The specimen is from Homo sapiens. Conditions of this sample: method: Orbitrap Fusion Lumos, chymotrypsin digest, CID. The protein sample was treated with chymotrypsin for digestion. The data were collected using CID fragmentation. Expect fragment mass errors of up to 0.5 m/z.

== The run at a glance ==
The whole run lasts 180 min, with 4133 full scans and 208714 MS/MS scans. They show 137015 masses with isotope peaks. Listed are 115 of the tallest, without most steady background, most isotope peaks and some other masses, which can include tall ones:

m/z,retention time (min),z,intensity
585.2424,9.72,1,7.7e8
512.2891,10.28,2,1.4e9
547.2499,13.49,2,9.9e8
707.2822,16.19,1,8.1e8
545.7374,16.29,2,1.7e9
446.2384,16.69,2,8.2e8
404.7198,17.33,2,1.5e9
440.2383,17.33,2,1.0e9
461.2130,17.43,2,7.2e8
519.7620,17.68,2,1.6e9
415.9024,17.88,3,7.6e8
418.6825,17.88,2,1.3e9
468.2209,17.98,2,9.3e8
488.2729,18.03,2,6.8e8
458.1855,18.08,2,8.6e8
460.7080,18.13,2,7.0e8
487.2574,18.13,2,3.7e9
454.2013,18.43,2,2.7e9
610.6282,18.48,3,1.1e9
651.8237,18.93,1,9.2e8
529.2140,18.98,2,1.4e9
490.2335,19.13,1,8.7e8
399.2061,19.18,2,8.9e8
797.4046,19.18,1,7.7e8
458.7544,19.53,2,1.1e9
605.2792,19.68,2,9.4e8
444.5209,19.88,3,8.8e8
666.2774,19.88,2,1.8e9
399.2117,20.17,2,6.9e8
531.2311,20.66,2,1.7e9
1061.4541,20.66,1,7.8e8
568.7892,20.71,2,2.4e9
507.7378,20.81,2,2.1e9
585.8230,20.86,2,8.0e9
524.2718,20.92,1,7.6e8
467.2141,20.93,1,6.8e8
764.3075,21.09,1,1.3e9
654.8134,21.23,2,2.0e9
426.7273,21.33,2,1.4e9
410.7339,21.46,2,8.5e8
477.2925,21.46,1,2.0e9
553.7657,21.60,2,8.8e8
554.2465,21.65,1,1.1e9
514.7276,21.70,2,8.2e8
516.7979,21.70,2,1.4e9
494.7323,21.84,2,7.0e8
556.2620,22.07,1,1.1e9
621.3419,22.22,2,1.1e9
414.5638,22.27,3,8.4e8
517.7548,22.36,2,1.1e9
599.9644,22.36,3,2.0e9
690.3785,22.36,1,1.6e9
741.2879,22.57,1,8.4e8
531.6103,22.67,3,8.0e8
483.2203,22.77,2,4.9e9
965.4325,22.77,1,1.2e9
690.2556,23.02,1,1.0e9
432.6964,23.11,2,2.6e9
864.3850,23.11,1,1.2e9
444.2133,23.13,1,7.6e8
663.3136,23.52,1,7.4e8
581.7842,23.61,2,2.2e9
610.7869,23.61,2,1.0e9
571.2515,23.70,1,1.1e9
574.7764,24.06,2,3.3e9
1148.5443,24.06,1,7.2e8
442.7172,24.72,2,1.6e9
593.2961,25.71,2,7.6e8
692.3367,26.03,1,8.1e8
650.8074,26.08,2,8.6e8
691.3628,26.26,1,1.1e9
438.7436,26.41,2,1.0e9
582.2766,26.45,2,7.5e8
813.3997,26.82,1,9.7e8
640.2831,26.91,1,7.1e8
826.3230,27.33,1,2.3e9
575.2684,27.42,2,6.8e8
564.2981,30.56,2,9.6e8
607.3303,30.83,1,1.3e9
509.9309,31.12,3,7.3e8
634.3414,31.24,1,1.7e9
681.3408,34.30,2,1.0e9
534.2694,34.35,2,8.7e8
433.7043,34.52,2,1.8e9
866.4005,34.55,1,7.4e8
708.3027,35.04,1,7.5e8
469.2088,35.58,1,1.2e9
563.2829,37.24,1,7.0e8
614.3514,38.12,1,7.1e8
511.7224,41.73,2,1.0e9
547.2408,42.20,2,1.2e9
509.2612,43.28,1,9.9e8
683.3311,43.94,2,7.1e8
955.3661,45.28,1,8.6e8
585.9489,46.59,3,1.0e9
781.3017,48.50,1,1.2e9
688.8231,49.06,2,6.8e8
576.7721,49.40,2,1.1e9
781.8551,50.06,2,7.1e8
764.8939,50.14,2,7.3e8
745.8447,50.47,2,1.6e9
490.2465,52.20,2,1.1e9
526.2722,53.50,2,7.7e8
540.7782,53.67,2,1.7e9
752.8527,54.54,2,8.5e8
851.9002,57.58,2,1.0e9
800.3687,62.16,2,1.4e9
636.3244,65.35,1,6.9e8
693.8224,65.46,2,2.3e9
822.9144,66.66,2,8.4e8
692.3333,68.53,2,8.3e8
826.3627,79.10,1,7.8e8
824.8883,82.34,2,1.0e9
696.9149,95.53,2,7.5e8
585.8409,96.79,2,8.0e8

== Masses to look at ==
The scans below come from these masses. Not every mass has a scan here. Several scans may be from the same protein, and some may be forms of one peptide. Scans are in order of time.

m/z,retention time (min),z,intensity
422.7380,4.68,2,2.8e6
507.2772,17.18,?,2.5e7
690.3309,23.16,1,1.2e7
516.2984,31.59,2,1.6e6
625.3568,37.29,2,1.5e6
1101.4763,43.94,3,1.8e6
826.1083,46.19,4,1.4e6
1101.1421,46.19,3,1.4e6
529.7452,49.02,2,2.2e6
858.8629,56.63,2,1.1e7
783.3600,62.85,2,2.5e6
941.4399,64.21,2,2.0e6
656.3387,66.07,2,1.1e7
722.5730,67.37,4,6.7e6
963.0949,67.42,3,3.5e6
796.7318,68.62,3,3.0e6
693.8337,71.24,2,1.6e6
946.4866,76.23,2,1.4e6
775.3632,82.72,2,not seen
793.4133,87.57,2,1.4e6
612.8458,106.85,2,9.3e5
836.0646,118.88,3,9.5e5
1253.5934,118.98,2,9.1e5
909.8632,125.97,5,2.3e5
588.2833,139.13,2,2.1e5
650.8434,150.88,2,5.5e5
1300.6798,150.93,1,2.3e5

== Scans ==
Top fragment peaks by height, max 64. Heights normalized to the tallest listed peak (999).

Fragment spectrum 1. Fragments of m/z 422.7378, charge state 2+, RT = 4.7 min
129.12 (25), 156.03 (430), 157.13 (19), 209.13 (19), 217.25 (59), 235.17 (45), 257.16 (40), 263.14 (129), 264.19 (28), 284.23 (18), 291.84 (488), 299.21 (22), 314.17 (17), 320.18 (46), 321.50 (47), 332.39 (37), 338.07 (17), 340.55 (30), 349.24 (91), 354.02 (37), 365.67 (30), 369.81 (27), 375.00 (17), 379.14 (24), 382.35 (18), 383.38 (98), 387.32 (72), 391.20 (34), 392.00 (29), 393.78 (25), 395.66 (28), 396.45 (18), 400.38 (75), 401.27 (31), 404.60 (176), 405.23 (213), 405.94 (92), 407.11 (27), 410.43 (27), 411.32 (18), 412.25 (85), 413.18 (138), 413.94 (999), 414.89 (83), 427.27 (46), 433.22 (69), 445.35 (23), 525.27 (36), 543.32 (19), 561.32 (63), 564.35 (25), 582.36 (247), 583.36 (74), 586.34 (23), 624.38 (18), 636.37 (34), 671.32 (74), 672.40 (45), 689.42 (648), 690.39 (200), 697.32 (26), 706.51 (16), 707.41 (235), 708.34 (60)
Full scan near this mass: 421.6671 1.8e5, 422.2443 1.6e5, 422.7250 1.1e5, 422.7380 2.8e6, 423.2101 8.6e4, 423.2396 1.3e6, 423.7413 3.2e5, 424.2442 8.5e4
Likeliest peptide: FDGIKKH
Posterior probability: 99%
Alternative assignments: none close
From: Ubiquitin-related modifier 1 (URM1, Q9BTM9)
Assignments:
y1	156.03
y2	284.23
y3	412.25
y4	525.27
y5	582.36
y5(2+)	291.84
y6	697.32
y6(2+)	349.24
b2	263.14
b3	320.18
b4	433.22
b5	561.32
b6	689.42
y5-18	564.35
b5-18	543.32
b6-18	671.32
a2	235.17
a4	405.23
prec-18(2+)	413.94
y5+i	583.36
b6+i	690.39

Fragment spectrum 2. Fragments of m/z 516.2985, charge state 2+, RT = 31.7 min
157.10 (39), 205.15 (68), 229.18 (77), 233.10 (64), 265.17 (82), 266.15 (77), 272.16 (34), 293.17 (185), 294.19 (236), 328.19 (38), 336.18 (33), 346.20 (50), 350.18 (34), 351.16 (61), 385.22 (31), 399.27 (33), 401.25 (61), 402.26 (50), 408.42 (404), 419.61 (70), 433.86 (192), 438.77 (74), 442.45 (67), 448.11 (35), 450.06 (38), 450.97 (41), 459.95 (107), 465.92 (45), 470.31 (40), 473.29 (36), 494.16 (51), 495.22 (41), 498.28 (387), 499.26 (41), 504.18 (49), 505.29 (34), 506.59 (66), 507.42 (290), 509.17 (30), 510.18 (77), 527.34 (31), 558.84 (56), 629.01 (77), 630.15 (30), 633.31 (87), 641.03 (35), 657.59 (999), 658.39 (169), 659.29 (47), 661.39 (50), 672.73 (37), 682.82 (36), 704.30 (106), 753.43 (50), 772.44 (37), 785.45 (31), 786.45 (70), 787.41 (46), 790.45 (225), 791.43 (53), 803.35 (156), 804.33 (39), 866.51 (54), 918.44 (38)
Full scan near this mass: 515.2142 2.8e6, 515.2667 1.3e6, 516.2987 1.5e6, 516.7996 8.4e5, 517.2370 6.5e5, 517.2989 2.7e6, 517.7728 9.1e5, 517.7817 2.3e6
Likeliest peptide: LKERPELF
Posterior probability: 99%
Alternative assignments: none close
From: Ubiquitin-related modifier 1 (URM1, Q9BTM9)
Assignments:
y3	408.42
y5	661.39
y6	790.45
y7	918.44
y7(2+)	459.95
b4	527.34
b6	753.43
b7	866.51
b7(2+)	433.86
y6-18	772.44
prec-18(2+)	507.42
y6+i	791.43

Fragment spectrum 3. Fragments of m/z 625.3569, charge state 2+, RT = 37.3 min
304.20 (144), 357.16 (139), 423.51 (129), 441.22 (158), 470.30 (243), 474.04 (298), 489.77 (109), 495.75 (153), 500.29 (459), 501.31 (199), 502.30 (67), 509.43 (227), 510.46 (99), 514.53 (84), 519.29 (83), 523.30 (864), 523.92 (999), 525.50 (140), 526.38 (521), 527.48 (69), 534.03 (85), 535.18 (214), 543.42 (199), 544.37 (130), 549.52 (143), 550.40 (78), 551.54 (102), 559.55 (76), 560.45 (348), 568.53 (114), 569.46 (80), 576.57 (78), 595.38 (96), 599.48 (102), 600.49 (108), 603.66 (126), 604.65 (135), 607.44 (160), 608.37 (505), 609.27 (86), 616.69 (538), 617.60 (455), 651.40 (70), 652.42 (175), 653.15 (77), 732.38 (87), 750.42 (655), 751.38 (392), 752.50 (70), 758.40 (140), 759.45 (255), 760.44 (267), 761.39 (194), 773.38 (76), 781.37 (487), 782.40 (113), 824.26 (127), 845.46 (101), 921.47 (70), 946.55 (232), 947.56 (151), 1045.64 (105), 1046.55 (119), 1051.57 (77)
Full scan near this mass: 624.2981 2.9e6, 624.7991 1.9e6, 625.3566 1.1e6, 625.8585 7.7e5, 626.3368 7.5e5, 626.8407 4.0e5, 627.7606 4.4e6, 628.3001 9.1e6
Likeliest peptide: TVKGHQVPVVW
Posterior probability: 99%
Alternative assignments: none close
From: Inter-alpha-trypsin inhibitor heavy chain H5 (ITIH5, Q86UX2)
Assignments:
y2	304.20
y4	500.29
y5	599.48
y8	921.47
y9(2+)	525.50
b5	523.30
b6	651.40
b7	750.42
b9	946.55
b10	1045.64
b7-18	732.38
prec-18(2+)	616.69
y4+i	501.31
b7+i	751.38
b9+i	947.56

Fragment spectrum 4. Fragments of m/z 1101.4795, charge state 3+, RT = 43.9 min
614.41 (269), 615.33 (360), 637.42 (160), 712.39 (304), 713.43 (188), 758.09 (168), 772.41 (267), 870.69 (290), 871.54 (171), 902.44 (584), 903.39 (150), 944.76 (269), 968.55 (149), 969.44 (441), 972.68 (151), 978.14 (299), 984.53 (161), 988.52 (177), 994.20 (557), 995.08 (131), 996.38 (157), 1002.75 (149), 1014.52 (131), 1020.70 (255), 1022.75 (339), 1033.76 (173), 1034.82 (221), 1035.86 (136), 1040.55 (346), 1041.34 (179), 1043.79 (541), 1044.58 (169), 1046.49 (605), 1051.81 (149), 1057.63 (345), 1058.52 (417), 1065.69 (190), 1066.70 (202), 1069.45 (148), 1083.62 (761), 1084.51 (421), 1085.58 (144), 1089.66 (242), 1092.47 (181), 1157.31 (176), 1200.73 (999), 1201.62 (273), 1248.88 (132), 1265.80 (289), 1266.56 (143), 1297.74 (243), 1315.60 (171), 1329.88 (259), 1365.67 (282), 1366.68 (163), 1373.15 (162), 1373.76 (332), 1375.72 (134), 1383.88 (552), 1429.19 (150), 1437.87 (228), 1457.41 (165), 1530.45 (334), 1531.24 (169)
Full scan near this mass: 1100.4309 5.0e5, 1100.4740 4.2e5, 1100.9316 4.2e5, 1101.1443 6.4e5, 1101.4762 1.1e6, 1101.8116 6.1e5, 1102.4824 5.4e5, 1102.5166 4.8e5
Likeliest peptide: NQGQESGAGC(cam)GPGDVFPERRGQDGHGDQGNAF picked at isotope +1
Posterior probability: 90%
Alternative assignments: none close
From: Keratinocyte proline-rich protein (KPRP, Q5T749) (or a close relative), a common contaminant
Assignments:
y9	902.44
y14(2+)	758.09
y17(2+)	944.76
y18(2+)	994.20
y19(2+)	1051.81
y22(2+)	1157.31
y24(2+)	1265.80
y26(2+)	1329.88
y27(2+)	1373.15
y28(2+)	1437.87
y30(2+)	1530.45
y30(3+)	1020.70
b8	772.41
b11	1046.49
b14	1315.60
b19(2+)	972.68
b25(2+)	1297.74
b27(2+)	1383.88
b30(3+)	1022.75
b23(2+) or b13	1200.73
y9+i	903.39

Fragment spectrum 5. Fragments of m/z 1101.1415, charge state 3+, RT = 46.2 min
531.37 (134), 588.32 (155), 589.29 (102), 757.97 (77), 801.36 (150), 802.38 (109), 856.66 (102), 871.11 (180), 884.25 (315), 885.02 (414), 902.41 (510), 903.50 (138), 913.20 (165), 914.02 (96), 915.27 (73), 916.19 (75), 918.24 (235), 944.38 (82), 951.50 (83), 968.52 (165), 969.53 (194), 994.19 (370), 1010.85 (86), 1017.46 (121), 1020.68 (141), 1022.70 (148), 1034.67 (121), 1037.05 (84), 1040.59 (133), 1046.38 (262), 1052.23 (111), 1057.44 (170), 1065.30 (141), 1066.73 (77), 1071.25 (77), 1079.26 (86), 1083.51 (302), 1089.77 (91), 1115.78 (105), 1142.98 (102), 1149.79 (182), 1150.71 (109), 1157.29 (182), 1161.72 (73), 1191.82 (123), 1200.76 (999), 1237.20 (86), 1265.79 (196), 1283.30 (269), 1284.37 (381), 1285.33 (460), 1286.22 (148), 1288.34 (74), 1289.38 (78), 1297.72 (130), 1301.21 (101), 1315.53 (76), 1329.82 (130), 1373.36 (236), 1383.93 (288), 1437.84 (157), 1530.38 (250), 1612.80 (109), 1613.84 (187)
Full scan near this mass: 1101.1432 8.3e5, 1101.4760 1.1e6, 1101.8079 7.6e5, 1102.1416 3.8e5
Likeliest peptide: NQGQESGAGC(cam)GPGDVFPERRGQDGHGDQGNAF
Posterior probability: 99%
Alternative assignments: none close
From: Keratinocyte proline-rich protein (KPRP, Q5T749) (or a close relative), a common contaminant
Assignments:
y9	902.41
y10	1017.46
y14(2+)	757.97
y16(2+)	871.11
y17(2+)	944.38
y18(2+)	994.19
y22(2+)	1157.29
y23(2+)	1237.20
y24(2+)	1265.79
y25(2+)	1301.21
y26(2+)	1329.82
y27(2+)	1373.36
y27(3+)	916.19
y28(2+)	1437.84
y30(2+)	1530.38
y30(3+)	1020.68
b11	1046.38
b14	1315.53
b21(2+)	1079.26
b22(2+)	1142.98
b23(2+)	1200.76
b25(2+)	1297.72
b27(2+)	1383.93
b30(3+)	1022.70
y20-18(2+)	1071.25
y9+i	903.50

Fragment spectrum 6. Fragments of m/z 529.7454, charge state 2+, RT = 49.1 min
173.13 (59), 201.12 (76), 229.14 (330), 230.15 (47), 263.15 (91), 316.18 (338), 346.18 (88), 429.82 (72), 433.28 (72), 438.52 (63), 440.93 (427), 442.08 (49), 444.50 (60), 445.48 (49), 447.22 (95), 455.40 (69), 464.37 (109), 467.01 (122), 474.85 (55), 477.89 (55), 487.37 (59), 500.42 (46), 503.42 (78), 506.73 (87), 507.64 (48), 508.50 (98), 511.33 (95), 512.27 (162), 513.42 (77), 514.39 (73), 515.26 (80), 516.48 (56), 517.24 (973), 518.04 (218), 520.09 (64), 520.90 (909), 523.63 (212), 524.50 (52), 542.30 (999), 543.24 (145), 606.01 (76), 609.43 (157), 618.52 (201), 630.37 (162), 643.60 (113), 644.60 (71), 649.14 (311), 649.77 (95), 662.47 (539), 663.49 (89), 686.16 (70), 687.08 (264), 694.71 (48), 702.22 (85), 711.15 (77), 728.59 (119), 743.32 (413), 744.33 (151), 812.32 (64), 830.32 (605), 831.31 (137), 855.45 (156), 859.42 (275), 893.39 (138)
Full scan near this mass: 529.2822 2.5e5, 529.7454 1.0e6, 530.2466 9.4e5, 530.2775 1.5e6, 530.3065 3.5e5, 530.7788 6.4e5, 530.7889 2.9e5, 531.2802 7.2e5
Likeliest peptide: LDQC(cam)PESPL
Posterior probability: 99%
Alternative assignments: none close
From: Keratinocyte proline-rich protein (KPRP, Q5T749) (or a close relative), a common contaminant
Assignments:
y3	316.18
y5	542.30
y6	702.22
b4	517.24
b6	743.32
a2	201.12
y2 or b2	229.14
y7 or b7	830.32
prec-18(2+)	520.90
b4+i	518.04
y5+i	543.24
b6+i	744.33

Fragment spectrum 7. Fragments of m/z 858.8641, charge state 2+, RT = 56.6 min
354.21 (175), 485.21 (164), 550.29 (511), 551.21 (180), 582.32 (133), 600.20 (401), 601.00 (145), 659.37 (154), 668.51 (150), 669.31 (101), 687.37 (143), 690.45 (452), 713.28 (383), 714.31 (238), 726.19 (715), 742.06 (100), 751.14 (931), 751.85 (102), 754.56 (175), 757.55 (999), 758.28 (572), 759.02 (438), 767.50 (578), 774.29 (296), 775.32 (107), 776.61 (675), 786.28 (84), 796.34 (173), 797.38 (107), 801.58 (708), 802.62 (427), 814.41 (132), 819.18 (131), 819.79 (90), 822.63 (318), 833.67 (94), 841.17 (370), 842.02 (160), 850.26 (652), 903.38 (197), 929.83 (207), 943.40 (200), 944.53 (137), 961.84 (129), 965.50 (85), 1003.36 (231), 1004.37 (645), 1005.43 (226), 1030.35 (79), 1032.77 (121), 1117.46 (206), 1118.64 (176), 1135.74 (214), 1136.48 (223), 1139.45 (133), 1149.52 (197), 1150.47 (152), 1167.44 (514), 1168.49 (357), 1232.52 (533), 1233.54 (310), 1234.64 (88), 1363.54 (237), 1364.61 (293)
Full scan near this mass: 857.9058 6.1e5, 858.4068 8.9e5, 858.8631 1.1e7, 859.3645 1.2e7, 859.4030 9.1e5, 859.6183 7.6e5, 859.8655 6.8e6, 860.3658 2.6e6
Likeliest peptide: DTHMN(deam)ITESHPN(deam)ATF
Posterior probability: 99%
Alternative assignments: none close
Assignments:
y5	550.29
y6	687.37
y7	774.29
y8	903.38
y9	1004.37
y10	1117.46
y11	1232.52
y12	1363.54
y13(2+)	751.14
y14(2+)	801.58
b3	354.21
b4	485.21
b5	600.20
b6	713.28
b7	814.41
b8	943.40
b9	1030.35
b10	1167.44
b12(2+)	690.45
b7-18	796.34
b10-18	1149.52
a7	786.28
a10	1139.45
y5+i	551.21
y7+i	775.32
b7-18+i	797.38
b8+i	944.53
y9+i	1005.43
y10+i	1118.64
b10+i	1168.49
y11+i	1233.54

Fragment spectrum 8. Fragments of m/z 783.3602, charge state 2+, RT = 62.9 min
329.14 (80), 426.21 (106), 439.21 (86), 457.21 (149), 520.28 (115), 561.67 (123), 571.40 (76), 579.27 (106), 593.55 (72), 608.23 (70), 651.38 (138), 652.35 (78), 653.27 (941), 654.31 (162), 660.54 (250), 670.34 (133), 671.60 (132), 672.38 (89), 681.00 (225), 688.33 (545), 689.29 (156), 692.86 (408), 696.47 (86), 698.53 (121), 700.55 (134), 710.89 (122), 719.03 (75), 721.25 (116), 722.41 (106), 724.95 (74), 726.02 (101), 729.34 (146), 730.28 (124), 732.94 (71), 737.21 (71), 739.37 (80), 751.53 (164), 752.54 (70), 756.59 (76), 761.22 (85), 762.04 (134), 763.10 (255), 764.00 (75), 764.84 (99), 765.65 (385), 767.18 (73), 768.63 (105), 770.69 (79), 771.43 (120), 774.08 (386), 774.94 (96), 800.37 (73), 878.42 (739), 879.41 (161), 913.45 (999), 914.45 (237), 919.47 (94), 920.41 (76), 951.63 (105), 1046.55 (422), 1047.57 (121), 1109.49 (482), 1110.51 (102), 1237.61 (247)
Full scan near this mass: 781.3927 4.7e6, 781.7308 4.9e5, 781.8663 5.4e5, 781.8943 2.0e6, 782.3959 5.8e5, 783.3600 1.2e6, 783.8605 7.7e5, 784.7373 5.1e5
Likeliest peptide: YVPC(cam)PAPQPVQM(ox)Y
Posterior probability: 90%
Alternative assignments: none close
From: Keratinocyte proline-rich protein (KPRP, Q5T749) (or a close relative), a common contaminant
Assignments:
y2	329.14
y3	457.21
y5	653.27
y7	878.42
y9	1046.55
b4	520.28
b6	688.33
b8	913.45
b10	1109.49
b11	1237.61
y3-18	439.21
b6-18	670.34
prec-18(2+)	774.08
y5+i	654.31
b6+i	689.29
y7+i	879.41
b8+i	914.45
y9+i	1047.57
b10+i	1110.51

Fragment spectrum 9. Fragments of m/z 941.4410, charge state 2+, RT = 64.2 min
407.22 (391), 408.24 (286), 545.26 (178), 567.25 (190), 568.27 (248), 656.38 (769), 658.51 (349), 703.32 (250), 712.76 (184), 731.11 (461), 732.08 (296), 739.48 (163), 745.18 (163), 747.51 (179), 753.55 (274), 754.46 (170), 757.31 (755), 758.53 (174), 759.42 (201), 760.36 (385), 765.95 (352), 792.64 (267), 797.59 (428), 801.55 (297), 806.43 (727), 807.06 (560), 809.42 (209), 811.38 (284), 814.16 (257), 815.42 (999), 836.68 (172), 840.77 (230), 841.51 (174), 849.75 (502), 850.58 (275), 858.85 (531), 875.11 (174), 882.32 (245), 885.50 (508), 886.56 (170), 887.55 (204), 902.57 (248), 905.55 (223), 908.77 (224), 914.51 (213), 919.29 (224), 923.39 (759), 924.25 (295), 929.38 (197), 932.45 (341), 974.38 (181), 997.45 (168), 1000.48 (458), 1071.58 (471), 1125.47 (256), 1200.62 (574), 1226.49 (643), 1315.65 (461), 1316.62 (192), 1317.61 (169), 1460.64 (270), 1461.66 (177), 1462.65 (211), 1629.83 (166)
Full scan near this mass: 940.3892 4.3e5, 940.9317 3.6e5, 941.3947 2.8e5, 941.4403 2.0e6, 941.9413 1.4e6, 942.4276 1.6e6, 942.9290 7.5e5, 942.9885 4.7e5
Likeliest peptide: LAKEN(deam)VTQDAEDNTVSF
Posterior probability: 90%
Alternative assignments: none close
From: Platelet glycoprotein 4 (CD36, P16671)
Assignments:
y5	567.25
y7	811.38
y8	882.32
y9	997.45
y10	1125.47
y11	1226.49
y15(2+)	849.75
b6	656.38
b7	757.31
b8	885.50
b9	1000.48
b10	1071.58
b11	1200.62
b12	1315.65
b12(2+)	658.51
b14(2+)	765.95
b15	1629.83
b15(2+)	815.42
b16(2+)	858.85
b7-18	739.48
prec-18(2+)	932.45
b8+i	886.56
b12+i	1316.62

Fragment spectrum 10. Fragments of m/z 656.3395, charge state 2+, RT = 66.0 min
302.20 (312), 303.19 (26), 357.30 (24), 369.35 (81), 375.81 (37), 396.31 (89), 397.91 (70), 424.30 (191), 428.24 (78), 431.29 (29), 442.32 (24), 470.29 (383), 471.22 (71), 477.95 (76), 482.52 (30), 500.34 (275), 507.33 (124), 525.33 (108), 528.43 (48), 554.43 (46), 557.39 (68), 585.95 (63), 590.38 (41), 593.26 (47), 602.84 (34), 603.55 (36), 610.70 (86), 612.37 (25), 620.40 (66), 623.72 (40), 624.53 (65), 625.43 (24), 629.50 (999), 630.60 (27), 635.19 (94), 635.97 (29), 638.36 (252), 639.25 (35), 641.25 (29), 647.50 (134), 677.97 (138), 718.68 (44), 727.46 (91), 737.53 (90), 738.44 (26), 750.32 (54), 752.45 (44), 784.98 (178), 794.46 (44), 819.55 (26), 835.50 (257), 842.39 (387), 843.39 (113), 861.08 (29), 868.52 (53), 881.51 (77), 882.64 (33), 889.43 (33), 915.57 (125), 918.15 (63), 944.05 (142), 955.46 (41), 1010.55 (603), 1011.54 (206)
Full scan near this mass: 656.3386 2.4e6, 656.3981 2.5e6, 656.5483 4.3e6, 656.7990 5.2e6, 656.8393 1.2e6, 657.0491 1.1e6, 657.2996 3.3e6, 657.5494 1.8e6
Likeliest peptide: RVTLPGQEEPW
Posterior probability: 99%
Alternative assignments: none close
From: Ubiquitin-related modifier 1 (URM1, Q9BTM9)
Assignments:
y2	302.20
y3	431.29
y7	842.39
y8	955.46
b3	357.30
b4	470.29
b6	624.53
b7	752.45
b8	881.51
b9	1010.55
a4	442.32
prec-18(2+)	647.50
b4+i	471.22
b6+i	625.43
y7+i	843.39
b8+i	882.64
b9+i	1011.54

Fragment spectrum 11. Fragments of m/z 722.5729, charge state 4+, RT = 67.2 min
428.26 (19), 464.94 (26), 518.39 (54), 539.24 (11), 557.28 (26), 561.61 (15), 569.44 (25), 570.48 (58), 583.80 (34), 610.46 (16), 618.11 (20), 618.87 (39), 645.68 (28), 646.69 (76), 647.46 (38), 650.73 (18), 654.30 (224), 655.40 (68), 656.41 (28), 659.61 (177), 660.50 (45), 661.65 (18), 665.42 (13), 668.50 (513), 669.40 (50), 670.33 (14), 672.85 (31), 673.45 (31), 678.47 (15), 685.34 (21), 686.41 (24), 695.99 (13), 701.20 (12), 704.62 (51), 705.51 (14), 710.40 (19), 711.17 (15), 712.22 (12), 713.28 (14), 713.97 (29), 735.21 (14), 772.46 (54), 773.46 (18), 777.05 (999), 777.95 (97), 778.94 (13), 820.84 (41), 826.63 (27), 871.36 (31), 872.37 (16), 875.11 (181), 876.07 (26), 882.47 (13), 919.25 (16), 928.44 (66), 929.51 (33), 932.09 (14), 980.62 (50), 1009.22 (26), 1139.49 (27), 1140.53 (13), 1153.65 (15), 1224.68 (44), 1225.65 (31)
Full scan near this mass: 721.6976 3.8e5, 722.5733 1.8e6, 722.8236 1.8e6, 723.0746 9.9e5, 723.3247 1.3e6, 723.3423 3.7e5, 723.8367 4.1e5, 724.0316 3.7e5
Likeliest peptide: RSPSPC(cam)WGPNPVPYPGDLGC(cam)HESSPH
Posterior probability: 99%
Alternative assignments: none close
From: Keratinocyte proline-rich protein (KPRP, Q5T749) (or a close relative), a common contaminant
Assignments:
y14(2+)	777.05
y15(2+)	826.63
y16(2+)	875.11
y18(3+)	654.30
b6	685.34
b7	871.36
b8	928.44
b10	1139.49
b11(2+)	618.87
b12(2+)	668.50
b12-18(2+)	659.61
b7+i	872.37
b8+i	929.51
b10+i	1140.53

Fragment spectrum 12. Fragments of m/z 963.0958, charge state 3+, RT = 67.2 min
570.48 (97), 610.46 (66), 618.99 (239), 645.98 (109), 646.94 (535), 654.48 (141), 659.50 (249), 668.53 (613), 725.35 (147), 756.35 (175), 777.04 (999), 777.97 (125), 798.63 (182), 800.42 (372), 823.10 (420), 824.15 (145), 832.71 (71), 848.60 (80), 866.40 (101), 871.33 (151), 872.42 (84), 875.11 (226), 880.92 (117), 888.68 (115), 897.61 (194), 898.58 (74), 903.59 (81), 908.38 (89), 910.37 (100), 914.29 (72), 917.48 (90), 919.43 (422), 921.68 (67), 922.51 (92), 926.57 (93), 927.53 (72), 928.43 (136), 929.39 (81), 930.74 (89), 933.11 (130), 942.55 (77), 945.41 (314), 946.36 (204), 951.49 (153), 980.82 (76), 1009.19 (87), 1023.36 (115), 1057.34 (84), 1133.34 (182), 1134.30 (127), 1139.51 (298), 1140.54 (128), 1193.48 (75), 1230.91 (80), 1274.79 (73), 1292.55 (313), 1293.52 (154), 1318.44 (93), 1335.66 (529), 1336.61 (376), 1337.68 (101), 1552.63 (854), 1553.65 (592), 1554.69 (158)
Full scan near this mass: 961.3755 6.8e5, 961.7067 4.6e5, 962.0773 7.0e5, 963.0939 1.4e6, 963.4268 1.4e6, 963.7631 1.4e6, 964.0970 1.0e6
The same neutral mass as scan 11, at another charge and at about the same time. Recurring here: that scan's b7, b8, b10, b11(2+), b12(2+), y14(2+) and y16(2+).
Likeliest peptide: RSPSPC(cam)WGPNPVPYPGDLGC(cam)HESSPH
Posterior probability: 90%
Alternative assignments: none close
From: Keratinocyte proline-rich protein (KPRP, Q5T749) (or a close relative), a common contaminant
Assignments:
y8	910.37
y9	1023.36
y12	1292.55
y12(2+)	646.94
y14	1552.63
y14(2+)	777.04
y16(2+)	875.11
b7	871.33
b8	928.43
b10	1139.51
b10(2+)	570.48
b11(2+)	618.99
b12	1335.66
b12(2+)	668.53
b14(2+)	798.63
b17(2+)	933.11
b23(2+)	1274.79
y19(2+) or b19-18(2+)	1009.19
b22(2+) or y22(2+)	1230.91
b7+i	872.42
b8+i	929.39
b10+i	1140.54
y12+i	1293.52
b12+i	1336.61
y14+i	1553.65

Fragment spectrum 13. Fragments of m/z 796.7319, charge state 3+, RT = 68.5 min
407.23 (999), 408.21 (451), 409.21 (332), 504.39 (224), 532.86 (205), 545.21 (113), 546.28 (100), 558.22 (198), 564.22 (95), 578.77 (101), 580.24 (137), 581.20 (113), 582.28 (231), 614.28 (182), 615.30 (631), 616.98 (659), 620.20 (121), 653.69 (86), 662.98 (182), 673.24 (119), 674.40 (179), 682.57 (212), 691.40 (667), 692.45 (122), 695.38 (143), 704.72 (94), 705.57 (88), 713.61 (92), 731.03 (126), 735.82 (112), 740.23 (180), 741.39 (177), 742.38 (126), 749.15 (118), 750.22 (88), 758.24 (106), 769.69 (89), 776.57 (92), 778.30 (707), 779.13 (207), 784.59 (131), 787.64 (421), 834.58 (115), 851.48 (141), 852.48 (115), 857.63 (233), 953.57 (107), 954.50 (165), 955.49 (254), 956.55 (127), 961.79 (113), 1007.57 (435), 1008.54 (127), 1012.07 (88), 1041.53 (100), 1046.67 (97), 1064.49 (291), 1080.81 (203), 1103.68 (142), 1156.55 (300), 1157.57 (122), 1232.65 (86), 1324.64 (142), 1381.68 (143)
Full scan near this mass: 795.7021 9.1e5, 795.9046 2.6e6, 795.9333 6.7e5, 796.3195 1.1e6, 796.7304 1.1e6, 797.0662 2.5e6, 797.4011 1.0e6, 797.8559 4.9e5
Likeliest peptide: LNQDARLTEDPAGPSQN(deam)LTHPL
Posterior probability: 85%
Alternative assignments: none close
From: Inter-alpha-trypsin inhibitor heavy chain H5 (ITIH5, Q86UX2)
Assignments:
y5	580.24
y6	695.38
y9	1007.57
y9(2+)	504.39
y10	1064.49
y10(2+)	532.86
y12	1232.65
y12(2+)	616.98
y13(2+)	674.40
b9	1041.53
b10	1156.55
b10(2+)	578.77
b12	1324.64
b12(2+)	662.98
b13	1381.68
b13(2+)	691.40
b14(2+)	740.23
b18(2+)	961.79
b19(2+)	1012.07
b13-18(2+)	682.57
y9+i	1008.54
b10+i	1157.57

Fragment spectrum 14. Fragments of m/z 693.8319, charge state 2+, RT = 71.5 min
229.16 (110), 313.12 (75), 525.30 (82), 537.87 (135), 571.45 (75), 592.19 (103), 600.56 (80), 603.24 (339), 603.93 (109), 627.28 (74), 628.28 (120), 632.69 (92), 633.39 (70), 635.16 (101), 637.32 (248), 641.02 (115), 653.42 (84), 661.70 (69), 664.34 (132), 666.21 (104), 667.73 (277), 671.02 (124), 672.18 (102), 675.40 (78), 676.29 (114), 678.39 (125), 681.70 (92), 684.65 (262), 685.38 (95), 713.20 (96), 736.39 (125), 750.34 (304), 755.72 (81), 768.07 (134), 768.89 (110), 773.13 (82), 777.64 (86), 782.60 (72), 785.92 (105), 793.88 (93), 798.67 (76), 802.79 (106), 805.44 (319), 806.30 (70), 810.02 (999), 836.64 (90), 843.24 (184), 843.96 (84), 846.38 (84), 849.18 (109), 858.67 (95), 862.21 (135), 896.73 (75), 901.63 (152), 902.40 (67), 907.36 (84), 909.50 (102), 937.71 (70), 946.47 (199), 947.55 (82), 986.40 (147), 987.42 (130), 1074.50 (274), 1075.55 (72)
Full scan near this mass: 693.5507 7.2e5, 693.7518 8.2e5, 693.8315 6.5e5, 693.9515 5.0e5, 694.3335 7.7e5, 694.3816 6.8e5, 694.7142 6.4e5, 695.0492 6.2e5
Likeliest peptide: VPC(cam)PAPQPVQMY
Posterior probability: 85%
Alternative assignments: none close
From: Keratinocyte proline-rich protein (KPRP, Q5T749) (or a close relative), a common contaminant
Assignments:
y2	313.12
y5	637.32
b5	525.30
b7	750.34
b9	946.47
b10	1074.50
b9+i	947.55
b10+i	1075.55

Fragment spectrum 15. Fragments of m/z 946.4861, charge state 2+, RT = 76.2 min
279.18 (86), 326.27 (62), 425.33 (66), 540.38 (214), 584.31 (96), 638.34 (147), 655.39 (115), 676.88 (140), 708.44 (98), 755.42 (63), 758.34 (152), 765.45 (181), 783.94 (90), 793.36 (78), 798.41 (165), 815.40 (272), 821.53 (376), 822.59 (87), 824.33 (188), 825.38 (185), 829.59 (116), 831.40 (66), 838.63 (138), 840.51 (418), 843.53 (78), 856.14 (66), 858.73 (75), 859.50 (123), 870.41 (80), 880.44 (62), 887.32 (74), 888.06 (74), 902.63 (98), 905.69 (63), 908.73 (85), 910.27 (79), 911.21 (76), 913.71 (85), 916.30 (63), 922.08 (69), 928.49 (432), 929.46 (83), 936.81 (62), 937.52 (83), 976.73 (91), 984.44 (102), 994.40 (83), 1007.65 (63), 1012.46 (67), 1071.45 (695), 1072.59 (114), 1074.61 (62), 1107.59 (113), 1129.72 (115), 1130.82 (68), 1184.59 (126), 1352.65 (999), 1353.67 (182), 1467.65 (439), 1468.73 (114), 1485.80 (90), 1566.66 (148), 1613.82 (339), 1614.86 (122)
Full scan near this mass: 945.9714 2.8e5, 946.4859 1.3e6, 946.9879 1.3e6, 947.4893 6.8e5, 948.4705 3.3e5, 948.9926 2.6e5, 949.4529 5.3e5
Likeliest peptide: VIIVDPAISNN(deam)SSSSKPY
Posterior probability: 90%
Alternative assignments: VIIVDPAISN(deam)NSSSSKPY - 5%
From: Maltase-glucoamylase (MGAM, O43451)
Assignments for the leading candidate:
y2	279.18
y7	755.42
y8	870.41
y9	984.44
y10	1071.45
y11	1184.59
y13	1352.65
y13(2+)	676.88
y14	1467.65
y15	1566.66
y15(2+)	783.94
y16(2+)	840.51
b3	326.27
b4	425.33
b5	540.38
b7	708.44
b8	821.53
b15	1485.80
b16	1613.82
b17(2+)	856.14
y16-18(2+)	831.40
y17-18(2+)	888.06
prec-18(2+)	937.52
b8+i	822.59
y10+i	1072.59
y13+i	1353.67
b16+i	1614.86

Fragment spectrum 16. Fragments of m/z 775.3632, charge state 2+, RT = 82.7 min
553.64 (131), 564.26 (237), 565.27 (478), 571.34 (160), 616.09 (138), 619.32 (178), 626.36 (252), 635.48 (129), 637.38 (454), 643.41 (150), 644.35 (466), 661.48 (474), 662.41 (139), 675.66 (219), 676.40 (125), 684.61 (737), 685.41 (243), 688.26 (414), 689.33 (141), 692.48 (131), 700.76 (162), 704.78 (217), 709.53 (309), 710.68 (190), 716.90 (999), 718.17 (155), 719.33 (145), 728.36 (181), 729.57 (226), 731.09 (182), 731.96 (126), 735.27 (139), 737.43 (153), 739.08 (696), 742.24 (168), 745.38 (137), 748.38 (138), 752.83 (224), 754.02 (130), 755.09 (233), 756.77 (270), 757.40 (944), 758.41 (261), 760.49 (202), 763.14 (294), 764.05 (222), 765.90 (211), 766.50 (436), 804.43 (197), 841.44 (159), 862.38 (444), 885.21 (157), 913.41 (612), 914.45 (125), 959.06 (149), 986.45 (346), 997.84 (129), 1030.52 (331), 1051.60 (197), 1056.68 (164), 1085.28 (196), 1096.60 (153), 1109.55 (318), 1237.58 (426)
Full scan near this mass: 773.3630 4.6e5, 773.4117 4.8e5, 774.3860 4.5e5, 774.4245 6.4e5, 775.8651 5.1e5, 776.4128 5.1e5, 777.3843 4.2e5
Relative to scan 8, the neutral mass is about 15.99 Da lighter. The peaks in common include scan 8's b6, b8, b10 and b11. Moved by the same mass: that scan's y5 to 637.38, y7 to 862.38, y9 to 1030.52.
Likeliest peptide: YVPC(cam)PAPQPVQMY
Posterior probability: 90%
Alternative assignments: none close
From: Keratinocyte proline-rich protein (KPRP, Q5T749) (or a close relative), a common contaminant
Assignments:
y5	637.38
y7	862.38
y9	1030.52
b6	688.26
b8	913.41
b10	1109.55
b11	1237.58
y5-18	619.32
prec-18(2+)	766.50
b6+i	689.33
b8+i	914.45

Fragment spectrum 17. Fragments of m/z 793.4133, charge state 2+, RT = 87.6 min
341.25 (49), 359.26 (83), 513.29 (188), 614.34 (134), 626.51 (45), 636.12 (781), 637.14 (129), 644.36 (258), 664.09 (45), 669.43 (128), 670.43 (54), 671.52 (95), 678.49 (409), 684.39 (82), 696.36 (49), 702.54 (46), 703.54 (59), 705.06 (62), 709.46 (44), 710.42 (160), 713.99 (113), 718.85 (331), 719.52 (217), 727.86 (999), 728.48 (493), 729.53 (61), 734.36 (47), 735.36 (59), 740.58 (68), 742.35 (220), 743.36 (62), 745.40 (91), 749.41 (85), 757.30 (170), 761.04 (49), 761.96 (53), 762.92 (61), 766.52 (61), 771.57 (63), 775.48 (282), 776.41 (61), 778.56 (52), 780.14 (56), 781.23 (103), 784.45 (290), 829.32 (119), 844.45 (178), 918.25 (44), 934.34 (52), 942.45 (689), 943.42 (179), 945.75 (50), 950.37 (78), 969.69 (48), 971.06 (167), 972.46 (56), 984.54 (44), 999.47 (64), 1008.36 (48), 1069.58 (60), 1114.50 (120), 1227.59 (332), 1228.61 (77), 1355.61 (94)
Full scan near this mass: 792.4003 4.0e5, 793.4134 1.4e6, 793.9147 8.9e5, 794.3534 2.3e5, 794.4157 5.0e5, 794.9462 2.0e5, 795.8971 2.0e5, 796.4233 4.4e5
Likeliest peptide: DVNREQSIGDIQVL
Posterior probability: 99%
Alternative assignments: none close
From: Inter-alpha-trypsin inhibitor heavy chain H5 (ITIH5, Q86UX2)
Assignments:
y3	359.26
y6	644.36
y7	757.30
y8	844.45
y9	972.46
b5	614.34
b6	742.35
b7	829.32
b8	942.45
b9	999.47
b10	1114.50
b11	1227.59
b12	1355.61
b12(2+)	678.49
b13(2+)	727.86
y3-18	341.25
b13-18(2+)	718.85
prec-18(2+)	784.45
b6+i	743.36
b8+i	943.42
b11+i	1228.61

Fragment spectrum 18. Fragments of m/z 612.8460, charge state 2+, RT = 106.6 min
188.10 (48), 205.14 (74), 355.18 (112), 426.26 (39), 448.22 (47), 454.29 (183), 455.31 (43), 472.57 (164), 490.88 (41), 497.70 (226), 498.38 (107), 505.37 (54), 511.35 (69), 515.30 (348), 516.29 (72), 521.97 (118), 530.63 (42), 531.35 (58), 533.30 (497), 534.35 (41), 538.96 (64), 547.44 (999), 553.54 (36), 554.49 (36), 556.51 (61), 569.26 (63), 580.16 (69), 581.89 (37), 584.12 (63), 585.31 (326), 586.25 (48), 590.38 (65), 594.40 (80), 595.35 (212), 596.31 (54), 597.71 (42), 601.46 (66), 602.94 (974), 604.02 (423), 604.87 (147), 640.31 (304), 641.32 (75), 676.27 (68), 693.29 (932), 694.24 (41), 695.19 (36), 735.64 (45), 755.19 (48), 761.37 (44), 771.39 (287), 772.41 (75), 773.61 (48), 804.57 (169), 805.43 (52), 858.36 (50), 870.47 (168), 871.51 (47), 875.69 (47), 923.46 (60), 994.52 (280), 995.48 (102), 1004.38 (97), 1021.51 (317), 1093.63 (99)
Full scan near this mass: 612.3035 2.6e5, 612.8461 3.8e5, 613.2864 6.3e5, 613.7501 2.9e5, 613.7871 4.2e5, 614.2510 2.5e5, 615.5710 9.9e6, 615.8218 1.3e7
Likeliest peptide: LLQVGEGPEAVL
Posterior probability: 99%
Alternative assignments: none close
From: Inter-alpha-trypsin inhibitor heavy chain H5 (ITIH5, Q86UX2)
Assignments:
y6	585.31
y8	771.39
y9	870.47
b3	355.18
b4	454.29
b5	511.35
b6	640.31
b9	923.46
b10	994.52
b11	1093.63
a4	426.26
b4+i	455.31
y6+i	586.25
b6+i	641.32
y8+i	772.41
y9+i	871.51
b10+i	995.48

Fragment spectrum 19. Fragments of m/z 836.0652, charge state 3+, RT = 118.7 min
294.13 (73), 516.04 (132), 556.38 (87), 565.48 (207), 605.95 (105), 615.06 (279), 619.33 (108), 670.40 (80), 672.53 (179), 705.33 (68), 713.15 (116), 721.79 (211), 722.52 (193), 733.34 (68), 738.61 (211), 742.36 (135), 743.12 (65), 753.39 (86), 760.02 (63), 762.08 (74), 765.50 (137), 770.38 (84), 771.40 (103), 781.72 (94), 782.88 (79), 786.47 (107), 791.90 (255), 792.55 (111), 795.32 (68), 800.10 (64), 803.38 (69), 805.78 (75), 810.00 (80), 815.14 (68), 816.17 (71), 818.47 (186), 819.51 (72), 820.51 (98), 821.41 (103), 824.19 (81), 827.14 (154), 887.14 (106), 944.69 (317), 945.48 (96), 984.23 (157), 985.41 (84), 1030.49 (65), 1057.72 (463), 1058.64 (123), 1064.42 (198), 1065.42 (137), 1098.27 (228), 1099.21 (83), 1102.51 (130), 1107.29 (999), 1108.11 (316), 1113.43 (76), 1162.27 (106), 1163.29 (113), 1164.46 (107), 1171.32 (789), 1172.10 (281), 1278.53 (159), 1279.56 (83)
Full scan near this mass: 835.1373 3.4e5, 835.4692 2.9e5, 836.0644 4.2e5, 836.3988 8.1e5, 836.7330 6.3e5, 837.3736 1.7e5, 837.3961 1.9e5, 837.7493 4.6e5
Likeliest peptide: SRTPEVTC(cam)VVVDVSQDDPEVQF
Posterior probability: 99%
Alternative assignments: none close
Assignments:
y2	294.13
y5	619.33
y9	1064.42
y11	1278.53
b6	670.40
b7	771.40
b9	1030.49
b9(2+)	516.04
b10(2+)	565.48
b11(2+)	615.06
b12(2+)	672.53
b13(2+)	721.79
b14(2+)	765.50
b16(2+)	887.14
b17(2+)	944.69
b19(2+)	1057.72
b20(2+)	1107.29
b21(2+)	1171.32
b7-18	753.39
b11-18(2+)	605.95
b15-18(2+)	820.51
b20-18(2+)	1098.27
b21-18(2+)	1162.27
y9+i	1065.42
y11+i	1279.56

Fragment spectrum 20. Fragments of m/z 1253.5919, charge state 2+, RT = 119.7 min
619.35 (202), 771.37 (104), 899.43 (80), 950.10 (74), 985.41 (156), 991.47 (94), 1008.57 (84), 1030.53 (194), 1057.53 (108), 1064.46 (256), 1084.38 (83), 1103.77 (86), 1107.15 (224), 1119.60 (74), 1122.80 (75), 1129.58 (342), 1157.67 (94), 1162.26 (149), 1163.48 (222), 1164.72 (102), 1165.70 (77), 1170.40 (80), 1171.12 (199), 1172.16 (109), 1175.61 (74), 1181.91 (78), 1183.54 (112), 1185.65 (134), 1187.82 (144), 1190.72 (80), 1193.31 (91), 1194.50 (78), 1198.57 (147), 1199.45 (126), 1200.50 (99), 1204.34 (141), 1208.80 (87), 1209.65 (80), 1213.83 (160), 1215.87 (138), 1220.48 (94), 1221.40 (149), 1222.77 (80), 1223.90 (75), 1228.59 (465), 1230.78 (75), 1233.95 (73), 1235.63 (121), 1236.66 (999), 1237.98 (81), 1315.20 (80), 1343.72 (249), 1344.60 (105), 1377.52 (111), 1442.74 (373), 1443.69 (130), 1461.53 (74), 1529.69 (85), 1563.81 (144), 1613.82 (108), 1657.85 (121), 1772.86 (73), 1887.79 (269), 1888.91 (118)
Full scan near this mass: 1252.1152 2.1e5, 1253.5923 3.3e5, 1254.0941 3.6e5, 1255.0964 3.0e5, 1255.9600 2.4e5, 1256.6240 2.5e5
The same neutral mass as scan 19, at another charge. Recurring here: that scan's b7, b9, b19(2+), b20(2+), b21(2+), y5 and y9.
Likeliest peptide: SRTPEVTC(cam)VVVDVSQDDPEVQF
Posterior probability: 99%
Alternative assignments: none close
Assignments:
y5	619.35
y9	1064.46
y10	1163.48
y12	1377.52
b7	771.37
b9	1030.53
b10	1129.58
b11	1228.59
b12	1343.72
b13	1442.74
b14	1529.69
b15	1657.85
b16	1772.86
b17	1887.79
b19(2+)	1057.53
b20(2+)	1107.15
b21(2+)	1171.12
b12+i	1344.60
b13+i	1443.69
b17+i	1888.91

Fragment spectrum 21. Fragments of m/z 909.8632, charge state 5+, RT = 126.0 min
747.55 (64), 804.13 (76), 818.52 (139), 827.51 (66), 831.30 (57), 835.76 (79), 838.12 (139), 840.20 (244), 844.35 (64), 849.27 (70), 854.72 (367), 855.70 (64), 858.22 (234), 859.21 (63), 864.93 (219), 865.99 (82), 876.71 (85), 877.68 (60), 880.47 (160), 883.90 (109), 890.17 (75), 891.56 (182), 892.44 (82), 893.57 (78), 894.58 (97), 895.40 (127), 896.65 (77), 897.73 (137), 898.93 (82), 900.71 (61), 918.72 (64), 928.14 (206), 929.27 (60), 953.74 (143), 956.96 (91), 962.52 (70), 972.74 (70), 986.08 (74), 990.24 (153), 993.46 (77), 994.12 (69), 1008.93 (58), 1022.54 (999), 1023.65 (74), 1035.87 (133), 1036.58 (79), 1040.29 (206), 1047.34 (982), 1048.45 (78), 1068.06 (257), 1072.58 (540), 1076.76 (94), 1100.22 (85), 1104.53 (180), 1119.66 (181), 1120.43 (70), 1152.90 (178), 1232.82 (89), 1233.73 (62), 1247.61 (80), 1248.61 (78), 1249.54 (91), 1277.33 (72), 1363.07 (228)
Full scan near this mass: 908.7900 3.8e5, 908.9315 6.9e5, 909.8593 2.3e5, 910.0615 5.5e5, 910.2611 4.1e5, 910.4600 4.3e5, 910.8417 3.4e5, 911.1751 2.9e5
Likeliest peptide: unknown

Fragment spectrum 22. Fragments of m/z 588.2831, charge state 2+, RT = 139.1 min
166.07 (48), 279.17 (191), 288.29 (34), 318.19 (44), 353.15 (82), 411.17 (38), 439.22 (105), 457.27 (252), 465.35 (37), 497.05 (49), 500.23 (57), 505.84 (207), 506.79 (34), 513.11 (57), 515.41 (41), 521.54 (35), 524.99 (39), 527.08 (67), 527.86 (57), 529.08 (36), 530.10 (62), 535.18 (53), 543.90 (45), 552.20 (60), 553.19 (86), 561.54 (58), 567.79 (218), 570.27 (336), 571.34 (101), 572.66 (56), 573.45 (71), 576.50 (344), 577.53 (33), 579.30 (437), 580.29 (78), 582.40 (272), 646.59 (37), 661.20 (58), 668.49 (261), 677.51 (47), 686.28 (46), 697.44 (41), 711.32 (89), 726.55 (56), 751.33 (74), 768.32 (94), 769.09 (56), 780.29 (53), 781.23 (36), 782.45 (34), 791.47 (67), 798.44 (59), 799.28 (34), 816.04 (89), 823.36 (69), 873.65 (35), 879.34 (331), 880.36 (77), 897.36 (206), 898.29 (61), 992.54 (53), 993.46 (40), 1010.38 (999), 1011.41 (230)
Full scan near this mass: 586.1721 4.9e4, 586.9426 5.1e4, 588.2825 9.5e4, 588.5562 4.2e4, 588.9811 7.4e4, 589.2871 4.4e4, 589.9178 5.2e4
Likeliest peptide: (pyro)-QLQDQDSVLF
Posterior probability: 99%
Alternative assignments: none close
From: Ubiquitin-related modifier 1 (URM1, Q9BTM9)
Assignments:
y1	166.07
y2	279.17
y4	465.35
y7	823.36
b3	353.15
b6	711.32
b7	798.44
b8	897.36
b9	1010.38
b7-18	780.29
b8-18	879.34
b9-18	992.54
prec-18(2+)	579.30
b7+i	799.28
b8+i	898.29
b9+i	1011.41

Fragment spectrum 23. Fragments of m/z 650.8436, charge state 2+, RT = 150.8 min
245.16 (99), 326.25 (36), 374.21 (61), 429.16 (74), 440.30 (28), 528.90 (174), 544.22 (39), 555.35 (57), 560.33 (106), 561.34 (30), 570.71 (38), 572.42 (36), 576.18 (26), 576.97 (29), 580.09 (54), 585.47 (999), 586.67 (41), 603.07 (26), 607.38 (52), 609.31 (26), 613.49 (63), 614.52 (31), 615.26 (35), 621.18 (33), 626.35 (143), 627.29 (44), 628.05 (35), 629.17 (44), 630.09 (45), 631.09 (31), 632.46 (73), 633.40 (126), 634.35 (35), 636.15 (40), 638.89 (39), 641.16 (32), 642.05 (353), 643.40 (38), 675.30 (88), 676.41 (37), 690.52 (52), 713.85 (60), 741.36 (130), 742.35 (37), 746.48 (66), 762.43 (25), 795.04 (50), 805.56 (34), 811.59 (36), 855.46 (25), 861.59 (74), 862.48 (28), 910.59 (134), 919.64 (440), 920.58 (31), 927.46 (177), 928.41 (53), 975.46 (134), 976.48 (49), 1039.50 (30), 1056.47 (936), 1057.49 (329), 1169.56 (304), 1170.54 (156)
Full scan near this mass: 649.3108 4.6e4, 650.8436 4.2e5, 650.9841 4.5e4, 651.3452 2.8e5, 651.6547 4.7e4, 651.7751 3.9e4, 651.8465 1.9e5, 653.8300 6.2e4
Likeliest peptide: VLINDADWELL
Posterior probability: 99%
Alternative assignments: none close
From: Ubiquitin-related modifier 1 (URM1, Q9BTM9)
Assignments:
y2	245.16
y3	374.21
y4	560.33
y5	675.30
y6	746.48
y8	975.46
b3	326.25
b4	440.30
b5	555.35
b6	626.35
b7	741.36
b8	927.46
b9	1056.47
b10	1169.56
b6-17	609.31
b9-17	1039.50
prec-18(2+)	642.05
y4+i	561.34
b6+i	627.29
y5+i	676.41
b7+i	742.35
b8+i	928.41
y8+i	976.48
b9+i	1057.49
b10+i	1170.54

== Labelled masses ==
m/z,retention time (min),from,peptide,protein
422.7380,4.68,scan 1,FDGIKKH,URM1
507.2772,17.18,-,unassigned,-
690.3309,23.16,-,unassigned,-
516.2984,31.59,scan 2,LKERPELF,URM1
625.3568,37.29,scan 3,TVKGHQVPVVW,ITIH5
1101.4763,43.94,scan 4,NQGQESGAGC(cam)GPGDVFPERRGQDGHGDQGNAF picked at isotope +1,"KPRP (or a close relative), a contaminant"
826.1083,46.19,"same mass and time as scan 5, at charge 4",NQGQESGAGC(cam)GPGDVFPERRGQDGHGDQGNAF,"KPRP (or a close relative), a contaminant"
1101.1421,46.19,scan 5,NQGQESGAGC(cam)GPGDVFPERRGQDGHGDQGNAF,"KPRP (or a close relative), a contaminant"
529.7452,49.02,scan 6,LDQC(cam)PESPL,"KPRP (or a close relative), a contaminant"
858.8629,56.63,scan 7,DTHMN(deam)ITESHPN(deam)ATF,-
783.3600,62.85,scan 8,YVPC(cam)PAPQPVQM(ox)Y,"KPRP (or a close relative), a contaminant"
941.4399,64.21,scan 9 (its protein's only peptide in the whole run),LAKEN(deam)VTQDAEDNTVSF,CD36 (rests on one peptide)
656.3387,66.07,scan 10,RVTLPGQEEPW,URM1
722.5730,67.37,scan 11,RSPSPC(cam)WGPNPVPYPGDLGC(cam)HESSPH,"KPRP (or a close relative), a contaminant"
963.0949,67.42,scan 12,RSPSPC(cam)WGPNPVPYPGDLGC(cam)HESSPH,"KPRP (or a close relative), a contaminant"
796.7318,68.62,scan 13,LNQDARLTEDPAGPSQN(deam)LTHPL,ITIH5
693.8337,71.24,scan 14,VPC(cam)PAPQPVQMY,"KPRP (or a close relative), a contaminant"
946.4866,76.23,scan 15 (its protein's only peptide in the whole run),VIIVDPAISNN(deam)SSSSKPY (site uncertain),MGAM (rests on one peptide)
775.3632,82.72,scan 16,YVPC(cam)PAPQPVQMY,"KPRP (or a close relative), a contaminant"
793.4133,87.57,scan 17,DVNREQSIGDIQVL,ITIH5
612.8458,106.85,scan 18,LLQVGEGPEAVL,ITIH5
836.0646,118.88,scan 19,SRTPEVTC(cam)VVVDVSQDDPEVQF,-
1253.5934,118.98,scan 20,SRTPEVTC(cam)VVVDVSQDDPEVQF,-
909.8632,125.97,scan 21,unassigned,-
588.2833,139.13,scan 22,(pyro)-QLQDQDSVLF,URM1
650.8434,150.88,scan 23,VLINDADWELL,URM1
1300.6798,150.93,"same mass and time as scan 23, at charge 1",VLINDADWELL,URM1

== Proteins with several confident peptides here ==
- Scans 1, 2, 10, 22 and 23: 5 peptides of Ubiquitin-related modifier 1 (URM1, Q9BTM9). These scans cover residues 19-36, 50-57, 69-79 and 85-94 of its 101 residues.
- Scans 3, 13, 17 and 18: 4 peptides of Inter-alpha-trypsin inhibitor heavy chain H5 (ITIH5, Q86UX2). These scans cover residues 263-276 and 846-890 of its 942 residues.
- Scans 4, 5, 6, 8, 11, 12, 14 and 16: 5 peptides of Keratinocyte proline-rich protein (KPRP, Q5T749), a common contaminant. These scans cover residues 153-165, 388-396, 496-521 and 536-567 of its 579 residues.